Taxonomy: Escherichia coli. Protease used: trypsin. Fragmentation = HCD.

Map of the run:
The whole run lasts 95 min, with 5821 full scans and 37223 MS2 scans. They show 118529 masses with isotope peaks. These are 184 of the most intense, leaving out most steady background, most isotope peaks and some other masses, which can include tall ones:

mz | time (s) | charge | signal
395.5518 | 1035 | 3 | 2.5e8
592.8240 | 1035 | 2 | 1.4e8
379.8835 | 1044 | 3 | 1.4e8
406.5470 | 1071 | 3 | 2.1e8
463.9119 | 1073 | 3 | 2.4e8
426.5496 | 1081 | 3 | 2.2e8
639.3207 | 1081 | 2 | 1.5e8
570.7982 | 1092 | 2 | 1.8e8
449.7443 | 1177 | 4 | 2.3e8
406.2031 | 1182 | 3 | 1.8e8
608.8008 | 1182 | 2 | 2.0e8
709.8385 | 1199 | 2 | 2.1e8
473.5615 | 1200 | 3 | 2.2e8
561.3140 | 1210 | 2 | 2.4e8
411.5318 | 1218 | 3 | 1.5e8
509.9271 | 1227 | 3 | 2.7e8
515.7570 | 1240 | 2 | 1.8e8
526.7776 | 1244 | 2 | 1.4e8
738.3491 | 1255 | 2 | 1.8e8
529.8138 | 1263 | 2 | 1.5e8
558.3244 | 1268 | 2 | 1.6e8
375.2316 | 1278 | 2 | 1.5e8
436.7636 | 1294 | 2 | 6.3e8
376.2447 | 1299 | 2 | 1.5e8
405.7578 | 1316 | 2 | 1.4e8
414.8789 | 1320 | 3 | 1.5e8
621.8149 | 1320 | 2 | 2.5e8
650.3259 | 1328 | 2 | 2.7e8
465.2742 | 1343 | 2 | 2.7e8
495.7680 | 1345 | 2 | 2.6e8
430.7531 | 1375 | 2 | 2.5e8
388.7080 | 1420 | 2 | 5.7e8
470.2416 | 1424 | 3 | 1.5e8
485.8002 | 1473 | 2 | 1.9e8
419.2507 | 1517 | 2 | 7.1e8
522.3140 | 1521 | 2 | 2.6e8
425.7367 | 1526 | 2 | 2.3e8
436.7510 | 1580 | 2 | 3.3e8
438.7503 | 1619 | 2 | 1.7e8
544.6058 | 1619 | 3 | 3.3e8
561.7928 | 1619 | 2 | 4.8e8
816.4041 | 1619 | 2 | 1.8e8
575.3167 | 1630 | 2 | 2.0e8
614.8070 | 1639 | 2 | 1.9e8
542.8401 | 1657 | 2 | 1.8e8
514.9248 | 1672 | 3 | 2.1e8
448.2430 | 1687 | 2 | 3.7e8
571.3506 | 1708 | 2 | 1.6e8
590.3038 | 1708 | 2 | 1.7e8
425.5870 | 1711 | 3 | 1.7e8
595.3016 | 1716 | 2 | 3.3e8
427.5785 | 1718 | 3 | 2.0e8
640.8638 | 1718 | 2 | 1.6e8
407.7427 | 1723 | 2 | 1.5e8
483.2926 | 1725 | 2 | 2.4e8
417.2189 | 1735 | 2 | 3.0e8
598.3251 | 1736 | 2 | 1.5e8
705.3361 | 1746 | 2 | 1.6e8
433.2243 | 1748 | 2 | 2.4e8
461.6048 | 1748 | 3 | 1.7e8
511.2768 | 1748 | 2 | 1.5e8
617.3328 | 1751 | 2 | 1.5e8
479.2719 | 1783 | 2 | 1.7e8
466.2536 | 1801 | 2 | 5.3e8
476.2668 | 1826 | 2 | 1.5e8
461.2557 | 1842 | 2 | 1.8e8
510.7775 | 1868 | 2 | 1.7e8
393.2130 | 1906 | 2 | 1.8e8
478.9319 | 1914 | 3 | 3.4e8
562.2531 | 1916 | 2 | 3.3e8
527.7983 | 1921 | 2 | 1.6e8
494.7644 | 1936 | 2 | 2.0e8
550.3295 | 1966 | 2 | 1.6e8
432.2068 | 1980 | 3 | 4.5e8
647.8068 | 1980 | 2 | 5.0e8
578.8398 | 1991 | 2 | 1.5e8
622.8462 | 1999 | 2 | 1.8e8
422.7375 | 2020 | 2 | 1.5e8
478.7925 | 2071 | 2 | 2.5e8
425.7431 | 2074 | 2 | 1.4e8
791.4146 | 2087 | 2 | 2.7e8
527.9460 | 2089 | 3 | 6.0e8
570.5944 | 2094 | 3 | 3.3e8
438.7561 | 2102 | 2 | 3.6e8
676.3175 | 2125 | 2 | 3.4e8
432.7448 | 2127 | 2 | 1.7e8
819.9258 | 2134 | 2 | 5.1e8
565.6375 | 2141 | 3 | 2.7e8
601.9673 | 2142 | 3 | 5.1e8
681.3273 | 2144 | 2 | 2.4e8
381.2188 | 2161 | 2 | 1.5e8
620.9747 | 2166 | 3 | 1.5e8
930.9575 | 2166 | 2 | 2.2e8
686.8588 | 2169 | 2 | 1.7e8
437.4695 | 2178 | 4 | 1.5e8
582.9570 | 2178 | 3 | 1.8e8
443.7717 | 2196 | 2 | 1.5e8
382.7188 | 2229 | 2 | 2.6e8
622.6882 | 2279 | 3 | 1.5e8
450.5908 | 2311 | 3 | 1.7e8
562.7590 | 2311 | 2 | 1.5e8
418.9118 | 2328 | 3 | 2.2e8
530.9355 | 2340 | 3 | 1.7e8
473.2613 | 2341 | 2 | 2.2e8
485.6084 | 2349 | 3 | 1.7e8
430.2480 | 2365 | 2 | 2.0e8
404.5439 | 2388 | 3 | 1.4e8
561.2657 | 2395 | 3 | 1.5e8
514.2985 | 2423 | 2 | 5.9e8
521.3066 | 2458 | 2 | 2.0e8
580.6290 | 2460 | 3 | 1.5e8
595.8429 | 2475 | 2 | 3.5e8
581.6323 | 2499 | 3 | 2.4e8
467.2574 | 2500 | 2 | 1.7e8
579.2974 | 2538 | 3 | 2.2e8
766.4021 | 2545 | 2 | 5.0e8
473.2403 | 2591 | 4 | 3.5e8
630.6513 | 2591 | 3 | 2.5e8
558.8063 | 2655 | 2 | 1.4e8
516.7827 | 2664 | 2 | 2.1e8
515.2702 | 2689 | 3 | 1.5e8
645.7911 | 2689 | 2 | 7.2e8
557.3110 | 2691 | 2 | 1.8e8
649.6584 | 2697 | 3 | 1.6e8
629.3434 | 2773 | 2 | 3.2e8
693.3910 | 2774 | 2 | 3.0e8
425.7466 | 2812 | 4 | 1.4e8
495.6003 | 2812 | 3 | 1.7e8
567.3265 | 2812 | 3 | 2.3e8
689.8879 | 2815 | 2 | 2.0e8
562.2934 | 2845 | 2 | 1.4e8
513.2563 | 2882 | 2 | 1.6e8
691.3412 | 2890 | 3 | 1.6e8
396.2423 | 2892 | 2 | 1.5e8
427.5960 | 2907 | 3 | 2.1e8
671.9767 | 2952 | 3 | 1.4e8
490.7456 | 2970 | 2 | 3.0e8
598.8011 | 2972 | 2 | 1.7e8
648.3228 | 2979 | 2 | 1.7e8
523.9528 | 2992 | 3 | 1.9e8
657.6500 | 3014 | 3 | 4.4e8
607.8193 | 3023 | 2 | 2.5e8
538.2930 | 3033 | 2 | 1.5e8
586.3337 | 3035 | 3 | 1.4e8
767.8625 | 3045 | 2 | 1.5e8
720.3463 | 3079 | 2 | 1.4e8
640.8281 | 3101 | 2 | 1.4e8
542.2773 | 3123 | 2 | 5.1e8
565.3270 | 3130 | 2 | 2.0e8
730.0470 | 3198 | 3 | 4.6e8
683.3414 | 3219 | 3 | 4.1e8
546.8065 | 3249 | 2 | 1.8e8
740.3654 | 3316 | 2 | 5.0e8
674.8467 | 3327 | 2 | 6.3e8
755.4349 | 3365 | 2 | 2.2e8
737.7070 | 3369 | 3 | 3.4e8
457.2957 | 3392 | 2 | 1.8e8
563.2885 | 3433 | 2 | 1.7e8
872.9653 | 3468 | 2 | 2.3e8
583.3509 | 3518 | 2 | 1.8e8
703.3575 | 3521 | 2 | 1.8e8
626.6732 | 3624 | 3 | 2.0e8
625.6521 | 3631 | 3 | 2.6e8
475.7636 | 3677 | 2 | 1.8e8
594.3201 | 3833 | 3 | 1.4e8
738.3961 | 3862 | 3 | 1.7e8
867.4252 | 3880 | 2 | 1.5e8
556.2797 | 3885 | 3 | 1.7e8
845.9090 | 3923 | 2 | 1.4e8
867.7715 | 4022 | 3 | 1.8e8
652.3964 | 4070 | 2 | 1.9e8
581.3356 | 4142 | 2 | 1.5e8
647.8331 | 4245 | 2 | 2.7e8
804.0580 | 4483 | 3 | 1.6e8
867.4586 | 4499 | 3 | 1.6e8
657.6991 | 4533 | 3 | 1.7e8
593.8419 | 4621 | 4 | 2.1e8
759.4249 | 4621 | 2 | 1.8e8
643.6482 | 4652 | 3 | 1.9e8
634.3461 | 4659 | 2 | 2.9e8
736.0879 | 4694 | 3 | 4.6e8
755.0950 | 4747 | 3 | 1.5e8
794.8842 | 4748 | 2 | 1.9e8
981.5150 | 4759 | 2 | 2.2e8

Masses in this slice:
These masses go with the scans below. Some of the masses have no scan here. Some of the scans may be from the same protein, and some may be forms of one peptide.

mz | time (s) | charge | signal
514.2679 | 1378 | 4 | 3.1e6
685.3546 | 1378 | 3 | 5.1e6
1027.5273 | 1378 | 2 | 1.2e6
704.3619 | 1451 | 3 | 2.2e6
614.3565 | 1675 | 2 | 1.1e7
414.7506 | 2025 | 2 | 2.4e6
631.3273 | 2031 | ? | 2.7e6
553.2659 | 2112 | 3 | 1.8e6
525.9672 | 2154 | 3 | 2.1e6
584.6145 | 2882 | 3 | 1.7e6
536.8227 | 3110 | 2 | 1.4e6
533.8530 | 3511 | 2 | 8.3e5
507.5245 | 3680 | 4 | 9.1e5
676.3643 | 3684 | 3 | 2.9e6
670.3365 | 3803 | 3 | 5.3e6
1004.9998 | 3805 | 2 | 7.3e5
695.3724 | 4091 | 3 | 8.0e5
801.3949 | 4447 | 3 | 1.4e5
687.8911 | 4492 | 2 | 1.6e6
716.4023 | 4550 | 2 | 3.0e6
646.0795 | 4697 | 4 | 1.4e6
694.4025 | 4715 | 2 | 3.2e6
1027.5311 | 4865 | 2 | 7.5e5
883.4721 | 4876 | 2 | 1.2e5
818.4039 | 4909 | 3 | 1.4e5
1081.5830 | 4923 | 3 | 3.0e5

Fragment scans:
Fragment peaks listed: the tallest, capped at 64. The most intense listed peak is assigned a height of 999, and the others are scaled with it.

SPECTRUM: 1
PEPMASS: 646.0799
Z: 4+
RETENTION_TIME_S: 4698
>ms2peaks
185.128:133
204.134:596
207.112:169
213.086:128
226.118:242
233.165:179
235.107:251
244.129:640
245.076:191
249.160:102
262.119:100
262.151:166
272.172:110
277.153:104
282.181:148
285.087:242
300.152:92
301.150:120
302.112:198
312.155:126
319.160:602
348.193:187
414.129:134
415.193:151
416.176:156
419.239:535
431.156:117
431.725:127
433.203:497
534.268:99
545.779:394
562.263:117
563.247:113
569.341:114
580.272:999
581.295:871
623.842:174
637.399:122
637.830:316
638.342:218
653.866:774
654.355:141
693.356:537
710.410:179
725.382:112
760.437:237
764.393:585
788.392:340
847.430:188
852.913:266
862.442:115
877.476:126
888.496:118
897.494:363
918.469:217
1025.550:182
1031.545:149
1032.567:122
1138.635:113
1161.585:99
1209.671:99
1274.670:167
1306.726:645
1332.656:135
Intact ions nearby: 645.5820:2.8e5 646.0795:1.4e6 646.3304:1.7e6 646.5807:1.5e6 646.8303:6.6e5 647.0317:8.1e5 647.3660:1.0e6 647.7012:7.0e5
Peak identities: 580.272: y5; 581.295: b11++; 244.129: b2; 319.160: y3; 204.134: y2; 764.393: y7; 693.356: y6; 433.203: y4; 545.779: b10++; 788.392: b14++; 852.913: b15++; 226.118: b2-H2O; 302.112: int(WD); 245.076: int(DE); 1274.670: b12; 416.176: y4-NH3; 415.193: y4-H2O; 185.128: int(AI); 213.086: int(DP); 431.725: b8++; 877.476: y8; 312.155: int(PDV); 301.150: y3-H2O; 431.156: int(WDE); 862.442: b8; 563.247: y5-NH3; 725.382: b7; 262.119: int(FN); 1161.585: b11
Likeliest peptide: KDPDVVAHIDAIWDELAIFNN[Deamidated]GK 0.98
Protein: 3-octaprenyl-4-hydroxybenzoate carboxy-lyase (ubiD, P58194)

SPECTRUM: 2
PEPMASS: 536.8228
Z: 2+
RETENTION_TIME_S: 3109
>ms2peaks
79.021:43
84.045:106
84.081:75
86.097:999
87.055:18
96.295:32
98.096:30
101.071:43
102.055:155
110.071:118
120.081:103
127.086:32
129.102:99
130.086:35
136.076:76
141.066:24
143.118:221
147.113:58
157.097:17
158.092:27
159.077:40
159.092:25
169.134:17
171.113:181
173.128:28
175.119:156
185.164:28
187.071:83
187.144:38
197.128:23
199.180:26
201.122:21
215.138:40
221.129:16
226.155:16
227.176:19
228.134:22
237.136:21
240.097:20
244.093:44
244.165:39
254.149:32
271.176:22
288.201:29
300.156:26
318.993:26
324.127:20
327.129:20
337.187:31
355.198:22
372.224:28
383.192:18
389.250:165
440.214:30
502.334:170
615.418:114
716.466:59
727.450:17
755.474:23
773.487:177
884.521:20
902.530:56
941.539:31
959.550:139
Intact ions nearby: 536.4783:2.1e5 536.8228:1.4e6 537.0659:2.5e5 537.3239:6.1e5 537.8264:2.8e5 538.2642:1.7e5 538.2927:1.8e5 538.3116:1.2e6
Peak identities: 86.097: immonium L/I; 143.118: a2; 171.113: b2; 773.487: y7; 502.334: y4; 389.250: y3; 175.119: y1; 102.055: immonium E; 959.550: y9; 615.418: y5; 84.045: immonium E-H2O; 187.071: int(GE); 716.466: y6; 902.530: y8; 244.093: int(GEG); 215.138: int(TL); 159.077: int(GT); 187.144: int(TL-CO); 941.539: y9-H2O; 440.214: b5-H2O; 288.201: y2; 372.224: y3-NH3; 158.092: y1-NH3; 300.156: b3; 199.180: int(LI-CO); 141.066: int(GT-H2O); 197.128: int(TL-H2O); 755.474: y7-H2O; 271.176: y2-NH3; 884.521: y8-H2O; 227.176: int(LI)
Likeliest peptide: LGEGTLITLR 0.99
Protein: Zinc transport protein ZntB (zntB, P64425)

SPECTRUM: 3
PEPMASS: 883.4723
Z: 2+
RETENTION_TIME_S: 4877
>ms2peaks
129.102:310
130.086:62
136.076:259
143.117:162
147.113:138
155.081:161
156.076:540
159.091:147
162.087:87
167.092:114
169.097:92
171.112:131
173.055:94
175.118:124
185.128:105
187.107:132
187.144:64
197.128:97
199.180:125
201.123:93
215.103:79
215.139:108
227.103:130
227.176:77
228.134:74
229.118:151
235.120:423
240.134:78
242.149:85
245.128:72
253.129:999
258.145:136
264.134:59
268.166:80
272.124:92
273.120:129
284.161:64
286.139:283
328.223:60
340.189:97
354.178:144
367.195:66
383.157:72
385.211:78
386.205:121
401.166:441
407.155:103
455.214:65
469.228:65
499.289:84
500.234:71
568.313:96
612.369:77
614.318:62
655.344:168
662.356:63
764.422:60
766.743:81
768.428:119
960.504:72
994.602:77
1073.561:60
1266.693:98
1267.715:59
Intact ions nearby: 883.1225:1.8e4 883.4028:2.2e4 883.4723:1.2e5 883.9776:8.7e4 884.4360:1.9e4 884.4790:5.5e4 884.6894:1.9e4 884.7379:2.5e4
Peak identities: 253.129: y2; 156.076: y1; 401.166: b4; 235.120: y2-H2O; 286.139: b3; 655.344: y6; 354.178: y3; 258.145: a3; 273.120: int(GSQ); 386.205: int(GSQL); 768.428: y7; 1266.693: y12; 568.313: y5; 173.055: b2; 272.124: int(DVG); 385.211: int(GLDV); 994.602: y9; 383.157: b4-H2O; 500.234: b5
Likeliest peptide: DGLDVGSQLLLSTLTPH 0.99
Protein: Ribosomal RNA small subunit methyltransferase C (rsmC, Q8X510)

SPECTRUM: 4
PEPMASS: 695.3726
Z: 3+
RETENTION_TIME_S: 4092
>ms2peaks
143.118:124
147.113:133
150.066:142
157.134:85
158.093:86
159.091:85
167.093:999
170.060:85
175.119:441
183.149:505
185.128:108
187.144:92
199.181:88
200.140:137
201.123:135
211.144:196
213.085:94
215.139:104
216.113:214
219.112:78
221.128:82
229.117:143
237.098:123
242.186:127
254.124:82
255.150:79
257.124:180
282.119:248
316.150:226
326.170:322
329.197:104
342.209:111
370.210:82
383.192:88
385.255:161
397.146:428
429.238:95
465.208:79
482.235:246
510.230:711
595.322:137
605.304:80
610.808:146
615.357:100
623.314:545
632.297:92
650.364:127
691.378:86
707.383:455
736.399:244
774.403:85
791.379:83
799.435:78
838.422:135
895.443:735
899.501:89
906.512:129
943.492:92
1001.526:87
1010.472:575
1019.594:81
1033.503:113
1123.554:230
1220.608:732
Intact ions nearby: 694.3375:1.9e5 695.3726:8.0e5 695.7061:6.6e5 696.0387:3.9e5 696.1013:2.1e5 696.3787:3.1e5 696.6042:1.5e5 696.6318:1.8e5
Peak identities: 167.093: a1; 895.443: y9; 1220.608: y12; 510.230: b4; 1010.472: y10; 623.314: b5; 183.149: int(PL-CO); 707.383: y7; 175.119: y1; 397.146: b3; 326.170: int(PLD); 282.119: b2; 482.235: a4; 736.399: b6; 1123.554: y11; 316.150: int(SDI); 211.144: int(PL); 610.808: y12++; 229.117: int(DI); 595.322: a5; 201.123: int(SI); 838.422: y8; 650.364: y6; 242.186: int(LK); 383.192: int(PLDG); 158.093: y1-NH3; 254.124: a2; 605.304: b5-H2O
Likeliest peptide: [Carbamidomethyl]-HSDIILKPLDGMGGASIFR 0.65; or H[Carbamidomethyl]SDIILKPLDGMGGASIFR 0.10
Positional isomers that this scan does not fully resolve.
Protein: Glutathione synthetase (gshB, P58578), if the peptide is right

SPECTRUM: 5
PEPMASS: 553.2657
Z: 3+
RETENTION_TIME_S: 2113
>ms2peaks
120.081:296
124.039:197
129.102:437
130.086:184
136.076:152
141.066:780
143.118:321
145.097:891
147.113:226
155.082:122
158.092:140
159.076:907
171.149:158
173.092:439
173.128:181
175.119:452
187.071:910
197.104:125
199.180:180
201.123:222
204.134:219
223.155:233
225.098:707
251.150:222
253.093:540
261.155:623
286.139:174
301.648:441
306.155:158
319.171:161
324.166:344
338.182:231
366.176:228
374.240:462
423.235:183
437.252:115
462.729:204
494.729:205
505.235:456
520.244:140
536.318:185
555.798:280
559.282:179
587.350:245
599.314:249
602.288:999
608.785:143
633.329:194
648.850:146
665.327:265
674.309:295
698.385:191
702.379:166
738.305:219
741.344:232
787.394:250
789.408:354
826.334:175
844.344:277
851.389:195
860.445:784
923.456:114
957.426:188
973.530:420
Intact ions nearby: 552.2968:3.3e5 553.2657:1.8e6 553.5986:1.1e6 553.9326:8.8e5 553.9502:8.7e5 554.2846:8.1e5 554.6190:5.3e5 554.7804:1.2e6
Peak identities: 602.288: y6; 505.235: y5; 175.119: y1; 301.648: y6++; 173.092: a2; 120.081: immonium F; 844.344: b7; 957.426: b8; 826.334: b7-H2O; 319.171: y3; 158.092: y1-NH3
Likeliest peptide: EAFHETELVPGEGSR 0.90
Protein: Uncharacterized protein YodC (yodC, P64518)

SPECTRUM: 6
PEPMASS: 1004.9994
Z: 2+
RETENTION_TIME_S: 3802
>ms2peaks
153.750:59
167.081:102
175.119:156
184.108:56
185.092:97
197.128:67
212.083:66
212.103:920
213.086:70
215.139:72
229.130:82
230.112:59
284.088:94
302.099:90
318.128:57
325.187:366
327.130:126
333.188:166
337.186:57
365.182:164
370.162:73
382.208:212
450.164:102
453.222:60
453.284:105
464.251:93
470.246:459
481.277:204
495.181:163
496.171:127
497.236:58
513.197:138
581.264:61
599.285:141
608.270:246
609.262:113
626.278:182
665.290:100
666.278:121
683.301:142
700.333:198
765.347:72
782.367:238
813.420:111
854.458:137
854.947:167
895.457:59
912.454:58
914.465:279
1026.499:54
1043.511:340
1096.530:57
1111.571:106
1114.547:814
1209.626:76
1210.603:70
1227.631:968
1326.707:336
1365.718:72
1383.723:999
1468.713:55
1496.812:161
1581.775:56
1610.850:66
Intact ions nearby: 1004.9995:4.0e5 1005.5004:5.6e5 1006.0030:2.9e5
Peak identities: 1383.723: y13; 1227.631: y11; 212.103: int(PN); 1114.547: y10; 470.246: y4; 325.187: int(PNL); 1043.511: y9; 1326.707: y12; 914.465: y8; 608.270: b6-H2O; 782.367: b8; 382.208: int(PNLG); 481.277: int(PNLGV); 700.333: y6; 626.278: b6; 333.188: y3; 495.181: b5-H2O; 1496.812: y14; 175.119: y1; 683.301: b7; 599.285: y5; 513.197: b5; 854.458: y16++; 496.171: b5-NH3; 327.130: int(DPN); 666.278: b7-NH3; 813.420: y7; 665.290: b7-H2O; 185.092: int(DP-CO); 284.088: b3-H2O; 302.099: b3; 1209.626: y11-H2O; 765.347: b8-NH3; 1365.718: y13-H2O; 215.139: int(TL); 213.086: int(DP); 1210.603: y11-NH3; 197.128: int(TL-H2O); 1610.850: y15; 453.222: y4-NH3; 895.457: b9; 1096.530: y10-H2O; 184.108: int(PN-CO); 1026.499: y9-NH3
Likeliest peptide: EGDPNLGVIAETLTEHGTR 0.99
Protein: Glutathione synthetase (gshB, P58578)

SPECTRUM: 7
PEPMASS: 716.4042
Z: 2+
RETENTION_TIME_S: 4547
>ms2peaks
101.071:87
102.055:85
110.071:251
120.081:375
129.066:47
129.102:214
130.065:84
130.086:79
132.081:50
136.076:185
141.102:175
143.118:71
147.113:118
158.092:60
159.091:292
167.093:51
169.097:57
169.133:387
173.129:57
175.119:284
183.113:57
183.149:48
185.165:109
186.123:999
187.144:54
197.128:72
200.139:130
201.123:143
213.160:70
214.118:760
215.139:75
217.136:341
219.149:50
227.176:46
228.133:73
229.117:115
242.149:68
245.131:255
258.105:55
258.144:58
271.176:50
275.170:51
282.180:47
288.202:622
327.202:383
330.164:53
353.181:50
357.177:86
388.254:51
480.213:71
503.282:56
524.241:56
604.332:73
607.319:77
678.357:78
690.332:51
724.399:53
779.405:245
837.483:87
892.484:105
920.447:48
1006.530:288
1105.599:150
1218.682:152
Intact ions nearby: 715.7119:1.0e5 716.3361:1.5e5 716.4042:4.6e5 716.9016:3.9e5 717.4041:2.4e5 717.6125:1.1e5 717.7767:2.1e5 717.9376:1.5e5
Peak identities: 186.123: a2; 214.118: b2; 288.202: y2; 327.202: b3; 120.081: immonium F; 1006.530: y9; 175.119: y1; 779.405: y7; 1218.682: y11; 1105.599: y10; 201.123: int(DL-CO); 200.139: int(NI-CO); 229.117: int(DL); 185.165: int(VL-CO); 892.484: y8; 101.071: int(AG-CO); 678.357: y6; 607.319: y5; 215.139: int(IT); 228.133: int(NI); 197.128: int(IT-H2O); 213.160: int(VL); 158.092: y1-NH3; 187.144: int(IT-CO); 271.176: y2-NH3; 129.066: int(AG)
Likeliest peptide: [Carbamidomethyl]-GVLVNITAGFDLR 0.70
Protein: Cell division protein FtsZ (ftsZ, P0A9A8), if the peptide is right

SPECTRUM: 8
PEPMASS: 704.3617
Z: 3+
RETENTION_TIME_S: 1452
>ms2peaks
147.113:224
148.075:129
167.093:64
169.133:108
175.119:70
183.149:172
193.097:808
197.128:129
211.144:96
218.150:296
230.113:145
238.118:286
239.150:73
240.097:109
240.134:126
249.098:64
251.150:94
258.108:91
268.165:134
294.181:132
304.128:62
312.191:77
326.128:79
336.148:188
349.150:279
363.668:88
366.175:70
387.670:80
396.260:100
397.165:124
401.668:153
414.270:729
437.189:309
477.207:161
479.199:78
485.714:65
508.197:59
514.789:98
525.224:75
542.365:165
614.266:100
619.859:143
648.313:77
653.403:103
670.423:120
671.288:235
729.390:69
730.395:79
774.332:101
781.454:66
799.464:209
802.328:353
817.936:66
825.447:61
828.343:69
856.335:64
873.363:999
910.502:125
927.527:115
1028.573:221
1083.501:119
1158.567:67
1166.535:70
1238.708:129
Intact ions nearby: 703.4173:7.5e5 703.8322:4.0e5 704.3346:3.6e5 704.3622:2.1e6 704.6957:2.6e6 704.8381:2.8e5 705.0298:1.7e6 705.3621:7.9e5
Peak identities: 873.363: b7; 193.097: a1; 414.270: y4; 802.328: b6; 437.189: b7++; 218.150: y2; 349.150: b2; 671.288: b5; 147.113: y1; 1028.573: y9; 799.464: y7; 336.148: b5++; 183.149: int(PL-CO); 542.365: y5; 477.207: b3; 401.668: b6++; 230.113: int(TQ); 619.859: y11++; 268.165: int(PVA); 294.181: int(PLT-H2O); 1238.708: y11; 197.128: int(PV); 910.502: y8-NH3; 397.165: int(HGMA); 670.423: y6; 1083.501: b9; 927.527: y8; 240.097: int(QE-H2O); 169.133: int(PV-CO); 653.403: y6-NH3; 774.332: a6; 396.260: y4-H2O; 614.266: b4; 514.789: y9++; 211.144: int(PL); 258.108: int(QE); 326.128: int(HGM); 312.191: int(PLT); 1166.535: b10-H2O; 781.454: y7-H2O; 817.936: y15++; 485.714: b8++; 856.335: b7-NH3
Likeliest peptide: [Carbamidomethyl]-YQQHGMAPLTQEQKPVAK 0.75
Protein: Cell division protein FtsZ (ftsZ, P0A9A8), if the peptide is right

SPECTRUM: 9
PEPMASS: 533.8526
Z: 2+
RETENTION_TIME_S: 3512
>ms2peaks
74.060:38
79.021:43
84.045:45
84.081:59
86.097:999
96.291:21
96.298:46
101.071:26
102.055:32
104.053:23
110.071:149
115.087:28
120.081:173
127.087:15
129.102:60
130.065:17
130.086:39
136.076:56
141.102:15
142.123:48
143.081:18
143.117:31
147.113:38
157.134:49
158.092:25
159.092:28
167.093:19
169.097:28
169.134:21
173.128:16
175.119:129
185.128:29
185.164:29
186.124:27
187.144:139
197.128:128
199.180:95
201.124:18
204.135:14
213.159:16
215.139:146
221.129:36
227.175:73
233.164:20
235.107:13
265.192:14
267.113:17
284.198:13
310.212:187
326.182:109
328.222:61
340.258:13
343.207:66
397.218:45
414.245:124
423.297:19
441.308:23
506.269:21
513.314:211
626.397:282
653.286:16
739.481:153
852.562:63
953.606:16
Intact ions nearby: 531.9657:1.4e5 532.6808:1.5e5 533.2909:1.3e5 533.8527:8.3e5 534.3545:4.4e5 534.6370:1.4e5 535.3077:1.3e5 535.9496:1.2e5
Peak identities: 86.097: immonium L/I; 626.397: y6; 513.314: y5; 310.212: b3-H2O; 739.481: y7; 215.139: b2; 187.144: a2; 175.119: y1; 197.128: b2-H2O; 414.245: y4; 326.182: y3-NH3; 199.180: int(II-CO); 227.175: int(II); 343.207: y3; 852.562: y8; 328.222: b3; 397.218: y4-NH3; 74.060: immonium T; 185.164: int(LV-CO); 169.097: int(AP); 158.092: y1-NH3; 441.308: b4; 423.297: b4-H2O; 953.606: y9; 213.159: int(LV); 141.102: int(AP-CO); 340.258: int(IIL); 284.198: int(LVA)
Likeliest peptide: ITIILVAPAR 0.99
Protein: Uncharacterized tRNA/rRNA methyltransferase LasT (lasT, P37005)

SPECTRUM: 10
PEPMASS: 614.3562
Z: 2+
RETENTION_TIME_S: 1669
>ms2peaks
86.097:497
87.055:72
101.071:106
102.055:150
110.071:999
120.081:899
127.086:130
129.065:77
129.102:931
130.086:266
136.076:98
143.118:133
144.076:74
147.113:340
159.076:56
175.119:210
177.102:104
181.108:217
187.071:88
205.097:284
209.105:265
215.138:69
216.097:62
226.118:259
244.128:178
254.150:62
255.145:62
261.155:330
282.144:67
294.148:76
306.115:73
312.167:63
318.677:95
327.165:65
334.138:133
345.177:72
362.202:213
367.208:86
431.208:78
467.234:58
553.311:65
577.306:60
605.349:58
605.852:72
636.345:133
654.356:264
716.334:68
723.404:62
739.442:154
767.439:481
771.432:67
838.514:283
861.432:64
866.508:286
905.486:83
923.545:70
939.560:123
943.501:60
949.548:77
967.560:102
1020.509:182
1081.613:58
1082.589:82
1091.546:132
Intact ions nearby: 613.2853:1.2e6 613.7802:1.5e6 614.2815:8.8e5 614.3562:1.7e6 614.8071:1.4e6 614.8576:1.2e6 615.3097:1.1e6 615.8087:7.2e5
Peak identities: 129.102: y1-H2O; 86.097: immonium L/I; 767.439: b6; 147.113: y1; 261.155: y2; 866.508: b7; 838.514: a7; 130.086: y1-NH3; 654.356: b5; 362.202: y3; 244.128: y2-NH3; 739.442: a6; 102.055: immonium E; 636.345: b5-H2O; 939.560: a8; 967.560: b8; 318.677: b5-H2O++; 949.548: b8-H2O; 345.177: y3-NH3; 605.852: prec-H2O++ isotope; 87.055: immonium N; 553.311: b4; 605.349: prec-H2O++
Likeliest peptide: [Carbamidomethyl]-RPEITLVTNK 0.45; or RPE[Carbamidomethyl]ITLVTNK 0.10
Positional isomers that this scan does not fully resolve.
Protein: Cell division protein FtsZ (ftsZ, P0A9A8), if the peptide is right

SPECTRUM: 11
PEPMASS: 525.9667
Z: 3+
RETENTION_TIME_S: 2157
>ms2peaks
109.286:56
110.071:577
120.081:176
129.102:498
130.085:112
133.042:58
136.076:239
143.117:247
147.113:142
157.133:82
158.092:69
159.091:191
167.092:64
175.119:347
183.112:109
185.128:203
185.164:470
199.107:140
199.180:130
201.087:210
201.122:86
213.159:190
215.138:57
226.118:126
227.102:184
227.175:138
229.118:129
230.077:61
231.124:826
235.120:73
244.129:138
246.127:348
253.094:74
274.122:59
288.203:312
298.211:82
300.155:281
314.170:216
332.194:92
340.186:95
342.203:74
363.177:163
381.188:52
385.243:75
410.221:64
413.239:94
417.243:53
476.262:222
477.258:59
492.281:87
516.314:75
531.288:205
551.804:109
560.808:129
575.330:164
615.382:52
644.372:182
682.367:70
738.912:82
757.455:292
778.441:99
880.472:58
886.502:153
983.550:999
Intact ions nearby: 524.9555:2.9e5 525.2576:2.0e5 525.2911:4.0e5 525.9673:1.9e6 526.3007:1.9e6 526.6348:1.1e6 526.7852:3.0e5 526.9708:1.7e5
Peak identities: 983.550: y8; 110.071: immonium H; 185.164: a2; 175.119: y1; 288.203: y2; 757.455: y6; 531.288: y4; 213.159: b2; 227.102: int(PE); 644.372: y5; 575.330: b5-H2O; 886.502: y7; 199.107: int(PE-CO); 227.175: int(LL); 244.129: int(DK); 199.180: int(LL-CO); 560.808: y9++; 229.118: int(LD); 551.804: y9-H2O++; 340.186: int(PEL); 492.281: y8++; 201.122: int(LD-CO); 738.912: y12++; 235.120: int(HP); 682.367: y11++; 158.092: y1-NH3; 410.221: b7++; 417.243: y3; 381.188: int(DKH)
Likeliest peptide: VLDKHPELLNEIR 0.99
Protein: Antitoxin MqsA (mqsA, Q46864)

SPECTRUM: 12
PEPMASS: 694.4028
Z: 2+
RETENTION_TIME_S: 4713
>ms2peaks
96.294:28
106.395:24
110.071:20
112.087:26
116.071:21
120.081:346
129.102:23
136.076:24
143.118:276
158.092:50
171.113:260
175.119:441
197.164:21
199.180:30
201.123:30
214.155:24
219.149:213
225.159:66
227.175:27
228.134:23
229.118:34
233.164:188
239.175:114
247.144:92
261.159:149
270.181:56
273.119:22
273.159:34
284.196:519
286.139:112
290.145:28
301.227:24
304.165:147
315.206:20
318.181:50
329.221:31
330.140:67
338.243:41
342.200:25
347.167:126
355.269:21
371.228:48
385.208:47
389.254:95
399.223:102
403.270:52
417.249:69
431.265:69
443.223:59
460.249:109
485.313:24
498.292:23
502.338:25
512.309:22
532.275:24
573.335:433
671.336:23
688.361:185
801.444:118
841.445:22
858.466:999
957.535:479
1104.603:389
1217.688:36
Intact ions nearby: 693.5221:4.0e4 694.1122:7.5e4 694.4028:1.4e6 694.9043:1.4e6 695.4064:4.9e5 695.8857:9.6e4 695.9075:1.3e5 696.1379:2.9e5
Peak identities: 858.466: y8; 284.196: b3; 957.535: y9; 175.119: y1; 573.335: y5; 1104.603: y10; 120.081: immonium F; 143.118: a2; 171.113: b2; 219.149: int(FV-CO); 233.164: int(IF-CO); 688.361: y6; 261.159: int(IF); 304.165: int(FVG); 347.167: y3; 801.444: y7; 286.139: int(GLD); 460.249: y4; 399.223: int(GLDI); 247.144: int(FV); 431.265: b4; 417.249: int(IFVG); 330.140: y3-NH3; 443.223: y4-NH3; 270.181: int(VGL); 403.270: a4; 158.092: y1-NH3; 385.208: int(VGLD); 1217.688: y11; 229.118: int(LD); 201.123: int(LD-CO); 199.180: int(LI-CO); 290.145: y2; 227.175: int(LI); 112.087: immonium R-NH3; 342.200: int(LDI); 671.336: y6-NH3; 841.445: y8-NH3; 273.119: y2-NH3
Likeliest peptide: GLIFVGLDIIGDR 0.99
Protein: Glutathione synthetase (gshB, P58578)

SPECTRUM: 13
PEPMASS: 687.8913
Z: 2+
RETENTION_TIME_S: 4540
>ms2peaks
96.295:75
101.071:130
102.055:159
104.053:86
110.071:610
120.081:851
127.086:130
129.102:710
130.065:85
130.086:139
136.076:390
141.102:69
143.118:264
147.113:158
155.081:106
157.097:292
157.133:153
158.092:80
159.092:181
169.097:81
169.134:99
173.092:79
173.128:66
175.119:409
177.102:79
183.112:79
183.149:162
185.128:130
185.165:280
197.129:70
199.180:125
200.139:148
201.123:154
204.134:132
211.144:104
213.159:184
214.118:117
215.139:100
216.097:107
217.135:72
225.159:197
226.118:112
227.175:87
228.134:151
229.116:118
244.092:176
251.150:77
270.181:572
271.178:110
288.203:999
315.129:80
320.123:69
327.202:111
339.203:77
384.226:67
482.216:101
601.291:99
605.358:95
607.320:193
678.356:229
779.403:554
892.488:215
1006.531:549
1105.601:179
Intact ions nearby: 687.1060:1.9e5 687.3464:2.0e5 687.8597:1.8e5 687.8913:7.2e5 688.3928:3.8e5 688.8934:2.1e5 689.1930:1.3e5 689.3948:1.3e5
Peak identities: 288.203: y2; 120.081: immonium F; 129.102: a2; 270.181: b3; 779.403: y7; 1006.531: y9; 175.119: y1; 157.097: b2; 185.165: int(VL-CO); 678.356: y6; 892.488: y8; 607.320: y5; 213.159: int(VL); 1105.601: y10; 201.123: int(DL-CO); 228.134: int(NI); 200.139: int(NI-CO); 229.116: int(DL); 214.118: int(VN); 327.202: int(LVN); 271.178: y2-NH3; 155.081: int(TA-H2O); 215.139: int(IT); 158.092: y1-NH3; 173.092: int(TA); 197.129: int(IT-H2O); 320.123: int(GFD)
Likeliest peptide: GVLVNITAGFDLR 0.99
Protein: Cell division protein FtsZ (ftsZ, P0A9A8)

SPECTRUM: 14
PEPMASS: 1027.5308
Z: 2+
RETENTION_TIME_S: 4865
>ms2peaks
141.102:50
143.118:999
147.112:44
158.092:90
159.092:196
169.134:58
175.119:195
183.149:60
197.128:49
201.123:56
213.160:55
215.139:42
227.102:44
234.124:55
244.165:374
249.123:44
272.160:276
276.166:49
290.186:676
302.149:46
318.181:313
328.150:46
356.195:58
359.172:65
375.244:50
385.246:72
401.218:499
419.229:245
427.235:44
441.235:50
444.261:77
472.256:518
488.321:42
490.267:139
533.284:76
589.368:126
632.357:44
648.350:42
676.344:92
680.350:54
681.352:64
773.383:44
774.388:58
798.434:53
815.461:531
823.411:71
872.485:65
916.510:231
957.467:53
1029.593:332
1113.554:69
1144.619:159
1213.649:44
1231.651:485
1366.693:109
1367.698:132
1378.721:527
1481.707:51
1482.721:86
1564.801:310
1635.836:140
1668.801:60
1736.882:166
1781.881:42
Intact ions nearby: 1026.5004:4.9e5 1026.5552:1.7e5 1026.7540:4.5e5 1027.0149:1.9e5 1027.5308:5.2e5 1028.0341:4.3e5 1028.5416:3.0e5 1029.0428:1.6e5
Peak identities: 143.118: a1; 290.186: a2; 815.461: y7; 1378.721: y12; 472.256: b4-H2O; 401.218: b3-H2O; 1231.651: y11; 1029.593: y9; 318.181: b2; 1564.801: y13; 419.229: b3; 916.510: y8; 159.092: immonium W; 175.119: y1; 1736.882: y15; 1144.619: y10; 1635.836: y14; 490.267: b4; 589.368: y5; 676.344: b5; 158.092: y1-NH3; 823.411: b6; 359.172: int(TAW); 681.352: y12-NH3++; 774.388: y13-NH3++; 201.123: int(VT); 213.160: int(LV); 798.434: y7-NH3; 441.235: int(LTPE); 197.128: int(LT-H2O); 276.166: y2; 328.150: int(TPE); 249.123: int(FT); 1213.649: y11-H2O; 227.102: int(PE); 488.321: y4; 215.139: int(LT); 648.350: a5
Likeliest peptide: [Carbamidomethyl]-LFTAWFSDLTPETLVTR 0.70
Protein: Glutathione synthetase (gshB, P58578), if the peptide is right

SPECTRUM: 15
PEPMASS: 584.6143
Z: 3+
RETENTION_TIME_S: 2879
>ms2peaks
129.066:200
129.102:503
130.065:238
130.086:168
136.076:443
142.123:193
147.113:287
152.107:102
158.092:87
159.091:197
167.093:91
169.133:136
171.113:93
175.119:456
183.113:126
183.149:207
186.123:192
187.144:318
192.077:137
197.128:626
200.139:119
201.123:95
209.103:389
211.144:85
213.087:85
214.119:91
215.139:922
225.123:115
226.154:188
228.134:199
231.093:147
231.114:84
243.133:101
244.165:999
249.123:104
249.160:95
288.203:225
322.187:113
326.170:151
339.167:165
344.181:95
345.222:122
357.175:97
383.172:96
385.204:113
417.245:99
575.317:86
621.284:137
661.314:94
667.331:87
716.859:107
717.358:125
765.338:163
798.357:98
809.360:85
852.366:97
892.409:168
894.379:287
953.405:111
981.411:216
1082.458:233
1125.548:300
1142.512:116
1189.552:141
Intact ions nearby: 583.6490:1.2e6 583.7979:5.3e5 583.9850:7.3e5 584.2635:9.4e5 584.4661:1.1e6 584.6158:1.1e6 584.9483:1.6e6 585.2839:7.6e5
Peak identities: 215.139: b2; 197.128: b2-H2O; 175.119: y1; 187.144: a2; 894.379: y5; 1082.458: y7; 288.203: y2; 981.411: y6; 339.167: int(EIN-H2O); 326.170: b3-H2O; 357.175: int(EIN); 344.181: b3; 158.092: y1-NH3
Likeliest peptide: LTEINVTSPTC[Glutathione]IR 0.85
Protein: Glutathione synthetase (gshB, P58578)

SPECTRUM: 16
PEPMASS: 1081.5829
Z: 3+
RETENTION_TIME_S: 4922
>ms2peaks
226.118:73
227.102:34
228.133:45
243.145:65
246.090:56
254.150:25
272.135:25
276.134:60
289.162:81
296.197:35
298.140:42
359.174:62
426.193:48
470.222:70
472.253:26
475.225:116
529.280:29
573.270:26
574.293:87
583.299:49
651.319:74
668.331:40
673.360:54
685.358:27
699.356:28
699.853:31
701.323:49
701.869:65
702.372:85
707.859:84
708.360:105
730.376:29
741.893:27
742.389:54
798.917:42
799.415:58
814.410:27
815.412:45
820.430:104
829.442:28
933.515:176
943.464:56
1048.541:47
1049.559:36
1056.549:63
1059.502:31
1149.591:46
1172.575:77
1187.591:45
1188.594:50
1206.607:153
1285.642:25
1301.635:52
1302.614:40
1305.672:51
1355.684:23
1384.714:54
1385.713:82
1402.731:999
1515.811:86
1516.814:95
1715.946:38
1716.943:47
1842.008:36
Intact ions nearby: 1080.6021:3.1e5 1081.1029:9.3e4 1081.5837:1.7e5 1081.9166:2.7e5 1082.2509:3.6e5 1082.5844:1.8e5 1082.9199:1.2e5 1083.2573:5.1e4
Peak identities: 1402.731: y13; 933.515: y8; 1206.607: y11; 475.225: y4; 708.360: b12++ isotope; 820.430: y7; 1516.814: y14 isotope; 574.293: y5; 1515.811: y14; 702.372: y13++ isotope; 707.859: b12++; 1385.713: y13-NH3; 289.162: y2; 651.319: b11++; 226.118: b2-NH3; 470.222: int(PVGTD); 701.869: y13++; 243.145: b2; 1056.549: b9; 359.174: int(LMN); 276.134: int(QF); 799.415: b14-H2O++ isotope; 943.464: b8; 246.090: int(MN); 1384.714: y13-H2O; 673.360: y6; 1301.635: b11; 1305.672: y12; 1188.594: y11-H2O; 701.323: int(PEAQFQ); 1048.541: y9; 1716.943: y16 isotope; 1149.591: y10; 228.133: int(NL); 1187.591: b10; 815.412: b7; 298.140: int(PEA); 798.917: b14-H2O++; 668.331: b6; 1715.946: y16; 227.102: int(PE); 573.270: int(PEAQF); 254.150: int(PVG); 272.135: y2-NH3
Likeliest peptide: NKPEAQFQLMNLLSLLPVGTDIFVVGENR 0.99
Protein: Ribosomal RNA small subunit methyltransferase C (rsmC, Q8X510)

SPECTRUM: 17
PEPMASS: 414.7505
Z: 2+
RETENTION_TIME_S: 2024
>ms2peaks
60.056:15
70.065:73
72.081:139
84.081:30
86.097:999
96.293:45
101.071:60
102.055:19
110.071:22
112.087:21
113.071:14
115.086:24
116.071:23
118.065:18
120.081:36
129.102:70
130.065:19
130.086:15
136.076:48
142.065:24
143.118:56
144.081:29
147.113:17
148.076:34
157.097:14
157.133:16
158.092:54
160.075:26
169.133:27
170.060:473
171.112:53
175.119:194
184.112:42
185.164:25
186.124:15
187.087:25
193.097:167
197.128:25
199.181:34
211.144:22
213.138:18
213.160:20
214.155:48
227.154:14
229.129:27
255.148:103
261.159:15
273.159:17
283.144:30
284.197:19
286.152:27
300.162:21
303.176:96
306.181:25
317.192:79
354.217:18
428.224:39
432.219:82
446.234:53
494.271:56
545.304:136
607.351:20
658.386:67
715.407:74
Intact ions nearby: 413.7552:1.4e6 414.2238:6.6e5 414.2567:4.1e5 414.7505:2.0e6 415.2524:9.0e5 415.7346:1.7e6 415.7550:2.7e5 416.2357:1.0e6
Peak identities: 86.097: immonium L/I; 175.119: y1; 545.304: y4; 303.176: y2; 432.219: y3; 715.407: y6; 658.386: y5; 101.071: immonium Q; 143.118: a2; 158.092: y1-NH3; 171.112: b2; 286.152: y2-NH3; 112.087: immonium R-NH3; 102.055: immonium E; 284.197: b3; 273.159: y4++
Likeliest peptide: LGLLEQR 0.99
Protein: Uncharacterized tRNA/rRNA methyltransferase LasT (lasT, P37005)

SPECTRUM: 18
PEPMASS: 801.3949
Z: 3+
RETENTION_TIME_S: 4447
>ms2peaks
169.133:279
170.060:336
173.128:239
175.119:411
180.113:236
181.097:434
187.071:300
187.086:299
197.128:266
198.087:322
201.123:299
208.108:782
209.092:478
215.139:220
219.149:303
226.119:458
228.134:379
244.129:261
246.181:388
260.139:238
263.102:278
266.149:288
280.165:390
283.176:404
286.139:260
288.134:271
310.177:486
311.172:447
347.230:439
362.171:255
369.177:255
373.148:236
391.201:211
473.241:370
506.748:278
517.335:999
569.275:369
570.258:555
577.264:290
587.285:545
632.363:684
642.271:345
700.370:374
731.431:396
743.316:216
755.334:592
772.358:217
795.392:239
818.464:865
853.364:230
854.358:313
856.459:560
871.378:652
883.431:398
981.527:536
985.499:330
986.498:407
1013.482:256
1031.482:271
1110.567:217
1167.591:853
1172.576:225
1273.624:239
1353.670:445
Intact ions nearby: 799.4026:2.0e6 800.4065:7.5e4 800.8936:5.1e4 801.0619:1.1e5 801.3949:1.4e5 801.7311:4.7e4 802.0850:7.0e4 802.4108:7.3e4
Peak identities: 517.335: y5; 818.464: y8; 1167.591: y11; 208.108: b2-H2O; 632.363: y6; 755.334: b7-H2O; 570.258: b5-NH3; 587.285: b5; 981.527: y9; 209.092: b2-NH3; 226.119: b2; 1353.670: y12; 347.230: y3; 883.431: b8-H2O; 731.431: y7; 246.181: y2; 569.275: b5-H2O; 187.071: int(DA); 201.123: int(TV); 169.133: int(PV-CO); 263.102: int(FD); 1031.482: b9-NH3; 197.128: int(PV); 244.129: int(DK); 286.139: int(DGL); 362.171: int(VFD); 173.128: int(TV-CO); 795.392: prec-NH3+++; 373.148: int(WGE); 215.139: int(LT); 1110.567: y10; 391.201: int(DKF)
Likeliest peptide: QPVFDADKFWGEYSVDGLTVK with an M+1 precursor 0.99
Protein: Ribosomal RNA small subunit methyltransferase C (rsmC, Q8X510)

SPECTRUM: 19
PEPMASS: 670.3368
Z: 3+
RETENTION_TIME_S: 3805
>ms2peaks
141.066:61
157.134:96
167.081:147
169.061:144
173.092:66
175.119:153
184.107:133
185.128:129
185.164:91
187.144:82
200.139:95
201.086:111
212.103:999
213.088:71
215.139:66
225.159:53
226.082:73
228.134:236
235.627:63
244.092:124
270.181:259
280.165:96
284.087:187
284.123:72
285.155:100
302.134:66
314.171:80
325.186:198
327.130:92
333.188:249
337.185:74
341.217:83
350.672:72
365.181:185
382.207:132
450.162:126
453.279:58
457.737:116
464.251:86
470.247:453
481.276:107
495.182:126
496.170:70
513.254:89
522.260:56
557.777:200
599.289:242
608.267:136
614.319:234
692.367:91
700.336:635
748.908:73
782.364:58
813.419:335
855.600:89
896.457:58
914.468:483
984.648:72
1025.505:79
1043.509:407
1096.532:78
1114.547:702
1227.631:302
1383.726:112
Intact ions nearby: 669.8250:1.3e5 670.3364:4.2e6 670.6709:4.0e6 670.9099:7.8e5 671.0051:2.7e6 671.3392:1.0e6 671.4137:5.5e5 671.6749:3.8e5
The same neutral mass as scan 6, at another charge and at about the same time. Shared peaks include that scan's y5, y6, y7, y8, y9, y10, y11 and y13.
Peak identities: 212.103: int(PN); 1114.547: y10; 700.336: y6; 914.468: y8; 470.247: y4; 1043.509: y9; 813.419: y7; 1227.631: y11; 270.181: int(LGV); 333.188: y3; 599.289: y5; 228.134: int(NL); 614.319: y11++; 557.777: y10++; 325.186: int(PNL); 284.087: b3-H2O; 175.119: y1; 169.061: b2-H2O; 608.267: b6-H2O; 184.107: int(PN-CO); 382.207: int(PNLG); 185.128: int(IA); 495.182: b5-H2O; 457.737: y8++; 1383.726: y13; 201.086: int(AE); 481.276: int(PNLGV); 285.155: int(NLG); 157.134: int(IA-CO); 200.139: int(NL-CO); 327.130: int(DPN); 692.367: y13++; 513.254: y9-H2O++; 341.217: int(GVIA); 187.144: int(TL-CO); 314.171: int(IAE); 1025.505: y9-H2O; 1096.532: y10-H2O; 748.908: y14++; 284.123: int(AET-H2O); 350.672: y6++; 213.088: int(DP); 496.170: b5-NH3; 302.134: int(AET); 173.092: int(AE-CO); 215.139: int(TL); 235.627: y4++; 782.364: b8; 896.457: y8-H2O; 522.260: y9++
Likeliest peptide: EGDPNLGVIAETLTEHGTR 0.99
Protein: Glutathione synthetase (gshB, P58578)

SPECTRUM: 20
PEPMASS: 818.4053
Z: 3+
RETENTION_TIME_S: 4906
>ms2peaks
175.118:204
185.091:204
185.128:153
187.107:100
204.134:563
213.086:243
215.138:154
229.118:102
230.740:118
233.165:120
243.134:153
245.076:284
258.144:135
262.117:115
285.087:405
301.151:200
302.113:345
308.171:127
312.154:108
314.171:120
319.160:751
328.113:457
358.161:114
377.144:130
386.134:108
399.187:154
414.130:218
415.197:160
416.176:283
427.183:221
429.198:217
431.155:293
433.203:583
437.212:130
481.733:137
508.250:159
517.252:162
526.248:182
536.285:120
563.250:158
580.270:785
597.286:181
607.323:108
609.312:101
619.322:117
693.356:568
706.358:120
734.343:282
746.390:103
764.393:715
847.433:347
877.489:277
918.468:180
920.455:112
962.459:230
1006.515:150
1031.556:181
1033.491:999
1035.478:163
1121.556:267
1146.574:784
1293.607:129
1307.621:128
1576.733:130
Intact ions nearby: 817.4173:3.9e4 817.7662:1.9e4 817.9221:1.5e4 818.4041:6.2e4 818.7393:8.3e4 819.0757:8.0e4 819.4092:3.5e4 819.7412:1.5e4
Against scan 1, this peptide measures about 128.10 Da lighter. Shared peaks include that scan's y2, y3, y4, y5, y6, y7 and y8. Moved by the same mass, divided by the ion's charge: that scan's b7 to 597.286 (b6 here), b8 to 734.343 (b7 here), b10++ to 481.733 (b9++ here), b11 to 1033.491 (b10 here), b11++ to 517.252 (b10++ here).
Peak identities: 1033.491: b10; 580.270: y5; 1146.574: b11; 319.160: y3; 764.393: y7; 433.203: y4; 693.356: y6; 204.134: y2; 328.113: b3; 847.433: b8; 302.113: int(WD); 431.155: int(WDE); 245.076: int(DE); 416.176: y4-NH3; 734.343: b7; 877.489: y8; 1121.556: y10; 213.086: b2; 962.459: b9; 427.183: b4; 429.198: int(DELA); 185.091: a2; 301.151: y3-H2O; 526.248: b5; 597.286: b6; 517.252: b10++; 415.197: int(IWD); 563.250: y5-NH3; 399.187: a4; 215.138: int(EL-CO); 243.134: int(EL); 185.128: int(AI); 1006.515: y9; 481.733: b9++; 1576.733: b14; 437.212: int(AHID); 377.144: int(FNN[Deamidated]); 1307.621: y11; 308.171: int(VAH); 314.171: int(DVV); 619.322: int(PDVVAH); 262.117: int(FN); 358.161: int(DEL); 920.455: y16-NH3++; 312.154: int(PDV); 229.118: int(ID); 187.107: y2-NH3
Likeliest peptide: DPDVVAHIDAIWDELAIFNN[Deamidated]GK 0.98
Protein: 3-octaprenyl-4-hydroxybenzoate carboxy-lyase (ubiD, P58194)

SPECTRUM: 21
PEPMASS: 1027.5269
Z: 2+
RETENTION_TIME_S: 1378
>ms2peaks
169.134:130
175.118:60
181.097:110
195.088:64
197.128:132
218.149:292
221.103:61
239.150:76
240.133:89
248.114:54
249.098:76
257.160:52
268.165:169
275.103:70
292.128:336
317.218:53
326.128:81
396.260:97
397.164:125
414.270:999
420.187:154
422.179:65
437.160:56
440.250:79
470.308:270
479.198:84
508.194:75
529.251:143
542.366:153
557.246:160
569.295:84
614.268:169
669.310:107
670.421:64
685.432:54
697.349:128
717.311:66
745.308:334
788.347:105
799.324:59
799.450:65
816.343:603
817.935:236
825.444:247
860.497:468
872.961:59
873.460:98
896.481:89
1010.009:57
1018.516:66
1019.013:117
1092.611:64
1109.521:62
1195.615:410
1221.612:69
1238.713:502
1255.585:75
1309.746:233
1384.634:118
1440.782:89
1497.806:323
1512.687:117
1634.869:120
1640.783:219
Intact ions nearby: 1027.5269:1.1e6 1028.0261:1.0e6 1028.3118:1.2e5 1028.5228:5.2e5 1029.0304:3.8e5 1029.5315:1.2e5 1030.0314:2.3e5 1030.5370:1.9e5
Peak identities: 414.270: y4; 816.343: b7; 1238.713: y11; 292.128: b2; 745.308: b6; 1497.806: y14; 218.149: y2; 817.935: y15++; 1309.746: y12; 1640.783: b14; 268.165: int(PVA); 614.268: b5; 557.246: b4; 420.187: b3; 542.366: y5; 529.251: a4; 197.128: int(PV); 169.134: int(PV-CO); 697.349: int(PLTQEQ); 397.164: int(HGMA); 1634.869: y15; 1384.634: b12; 1019.013: prec-NH3++; 1512.687: b13; 788.347: a7; 873.460: y16-NH3++; 396.260: y4-H2O; 1440.782: y13; 569.295: int(PLTQE); 326.128: int(HGM); 440.250: int(PLTQ); 1255.585: b11; 275.103: b2-NH3; 717.311: a6; 1018.516: prec-H2O++; 195.088: int(HG); 670.421: y6; 1109.521: b10-H2O; 872.961: y16-H2O++; 799.324: b7-NH3; 317.218: y3; 257.160: int(QK)
Likeliest peptide: YQQHGMAPLTQEQKPVAK 0.99
Protein: Cell division protein FtsZ (ftsZ, P0A9A8)

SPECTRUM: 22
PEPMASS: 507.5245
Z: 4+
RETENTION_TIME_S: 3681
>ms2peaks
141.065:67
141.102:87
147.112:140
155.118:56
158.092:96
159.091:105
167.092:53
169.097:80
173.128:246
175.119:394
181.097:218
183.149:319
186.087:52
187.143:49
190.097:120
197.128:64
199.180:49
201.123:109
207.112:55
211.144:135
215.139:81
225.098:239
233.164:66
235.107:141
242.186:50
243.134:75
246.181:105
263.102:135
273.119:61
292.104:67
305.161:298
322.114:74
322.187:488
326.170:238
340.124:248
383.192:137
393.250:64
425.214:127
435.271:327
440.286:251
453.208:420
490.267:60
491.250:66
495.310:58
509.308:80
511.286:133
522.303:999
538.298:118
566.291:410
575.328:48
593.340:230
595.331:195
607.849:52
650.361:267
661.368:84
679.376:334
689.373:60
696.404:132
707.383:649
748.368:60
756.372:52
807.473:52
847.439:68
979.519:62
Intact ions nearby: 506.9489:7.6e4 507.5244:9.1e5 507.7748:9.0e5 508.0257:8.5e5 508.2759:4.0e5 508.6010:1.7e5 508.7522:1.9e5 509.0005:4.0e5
Peak identities: 522.303: y4; 707.383: y7; 322.187: y2; 453.208: b4; 566.291: b5; 175.119: y1; 679.376: b6; 435.271: y3; 183.149: int(PL-CO); 305.161: y2-NH3; 650.361: y6; 340.124: b3; 173.128: int(SI-CO); 225.098: b2; 326.170: int(PLD); 593.340: y5; 595.331: b11++; 383.192: int(PLDG); 211.144: int(PL); 425.214: a4; 538.298: a5; 201.123: int(SI); 158.092: y1-NH3; 661.368: b6-H2O; 509.308: b9++; 322.114: b3-H2O; 273.119: int(GGAS); 186.087: int(GGA); 807.473: b7; 242.186: int(LK); 575.328: y5-H2O
Likeliest peptide: HSDIILKPLDGMGGASIFR 0.99
Protein: Glutathione synthetase (gshB, P58578)

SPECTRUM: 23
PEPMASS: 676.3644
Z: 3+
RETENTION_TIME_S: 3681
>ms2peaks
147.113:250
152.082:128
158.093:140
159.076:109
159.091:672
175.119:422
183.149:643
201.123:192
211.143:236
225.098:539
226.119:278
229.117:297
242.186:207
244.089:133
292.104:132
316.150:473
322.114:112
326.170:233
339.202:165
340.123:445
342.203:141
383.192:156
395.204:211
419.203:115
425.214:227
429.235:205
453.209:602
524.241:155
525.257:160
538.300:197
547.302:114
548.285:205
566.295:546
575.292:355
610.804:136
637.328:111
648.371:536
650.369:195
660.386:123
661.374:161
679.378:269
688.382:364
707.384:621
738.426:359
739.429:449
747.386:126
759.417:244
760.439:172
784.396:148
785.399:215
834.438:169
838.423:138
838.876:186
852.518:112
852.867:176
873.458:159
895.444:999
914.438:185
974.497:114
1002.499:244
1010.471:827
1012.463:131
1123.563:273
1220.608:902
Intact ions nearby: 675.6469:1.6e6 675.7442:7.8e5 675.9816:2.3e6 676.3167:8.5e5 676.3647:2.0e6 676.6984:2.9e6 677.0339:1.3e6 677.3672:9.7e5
Same neutral mass as scan 22, in a different charge state and at about the same time. Shared peaks include that scan's b2, b3, b4, b5, b6, y1 and y7.
Peak identities: 895.444: y9; 1220.608: y12; 1010.471: y10; 183.149: int(PL-CO); 707.384: y7; 453.209: b4; 566.295: b5; 225.098: b2; 316.150: int(SDI); 340.123: b3; 175.119: y1; 229.117: int(DI); 1123.563: y11; 679.378: b6; 211.143: int(PL); 326.170: int(PLD); 425.214: a4; 242.186: int(LK); 429.235: int(SDII); 548.285: b5-H2O; 538.300: a5; 201.123: int(SI); 383.192: int(PLDG); 342.203: int(DII); 158.093: y1-NH3; 838.423: y8; 610.804: y12++; 322.114: b3-H2O; 159.076: int(AS)
Likeliest peptide: HSDIILKPLDGMGGASIFR 0.99
Protein: Glutathione synthetase (gshB, P58578)

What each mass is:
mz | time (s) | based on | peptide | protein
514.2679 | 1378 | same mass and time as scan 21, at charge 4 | YQQHGMAPLTQEQKPVAK | ftsZ
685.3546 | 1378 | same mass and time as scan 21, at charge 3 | YQQHGMAPLTQEQKPVAK | ftsZ
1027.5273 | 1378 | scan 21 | YQQHGMAPLTQEQKPVAK | ftsZ
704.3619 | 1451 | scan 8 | [Carbamidomethyl]-YQQHGMAPLTQEQKPVAK (uncertain) | ftsZ, if the peptide is right
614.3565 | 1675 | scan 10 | [Carbamidomethyl]-RPEITLVTNK (only a guess) | ftsZ, if the peptide is right
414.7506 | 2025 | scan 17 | LGLLEQR | lasT
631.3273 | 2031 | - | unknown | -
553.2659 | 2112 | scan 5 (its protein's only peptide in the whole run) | EAFHETELVPGEGSR | yodC (rests on one peptide)
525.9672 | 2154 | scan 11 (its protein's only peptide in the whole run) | VLDKHPELLNEIR | mqsA (rests on one peptide)
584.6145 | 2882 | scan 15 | LTEINVTSPTC[Glutathione]IR | gshB
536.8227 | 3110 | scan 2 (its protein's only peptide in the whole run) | LGEGTLITLR | zntB (rests on one peptide)
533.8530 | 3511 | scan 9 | ITIILVAPAR | lasT
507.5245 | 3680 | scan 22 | HSDIILKPLDGMGGASIFR | gshB
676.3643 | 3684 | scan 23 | HSDIILKPLDGMGGASIFR | gshB
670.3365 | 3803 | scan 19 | EGDPNLGVIAETLTEHGTR | gshB
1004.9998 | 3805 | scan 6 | EGDPNLGVIAETLTEHGTR | gshB
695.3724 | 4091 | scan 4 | [Carbamidomethyl]-HSDIILKPLDGMGGASIFR (uncertain) | gshB, if the peptide is right
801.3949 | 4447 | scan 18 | QPVFDADKFWGEYSVDGLTVK with an M+1 precursor | rsmC
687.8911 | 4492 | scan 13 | GVLVNITAGFDLR | ftsZ
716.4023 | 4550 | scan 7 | [Carbamidomethyl]-GVLVNITAGFDLR (uncertain) | ftsZ, if the peptide is right
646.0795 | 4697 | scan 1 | KDPDVVAHIDAIWDELAIFNN[Deamidated]GK | ubiD
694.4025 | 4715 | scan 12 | GLIFVGLDIIGDR | gshB
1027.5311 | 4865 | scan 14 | [Carbamidomethyl]-LFTAWFSDLTPETLVTR (uncertain) | gshB, if the peptide is right
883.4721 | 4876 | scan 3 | DGLDVGSQLLLSTLTPH | rsmC
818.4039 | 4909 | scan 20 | DPDVVAHIDAIWDELAIFNN[Deamidated]GK | ubiD
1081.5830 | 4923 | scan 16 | NKPEAQFQLMNLLSLLPVGTDIFVVGENR | rsmC

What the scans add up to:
- Scans 1 and 20: 2 peptides of 3-octaprenyl-4-hydroxybenzoate carboxy-lyase (ubiD, P58194). These scans cover residues 473-495 of its 497 residues.
- Scans 3, 16 and 18: 3 peptides of Ribosomal RNA small subunit methyltransferase C (rsmC, Q8X510). These scans cover residues 87-115, 150-170 and 179-195 of its 343 residues.
- Scans 6, 12, 15, 19, 22 and 23: 4 peptides of Glutathione synthetase (gshB, P58578). These scans cover residues 154-172, 175-193 and 266-291 of its 315 residues. Scans 4 and 14 may belong here too.
- Scans 9 and 17: 2 peptides of Uncharacterized tRNA/rRNA methyltransferase LasT (lasT, P37005). These scans cover residues 3-12 and 204-210 of its 228 residues.
- Scans 13 and 21: 2 peptides of Cell division protein FtsZ (ftsZ, P0A9A8). These scans cover residues 259-271 and 339-356 of its 383 residues. Scans 7, 8 and 10 may belong here too.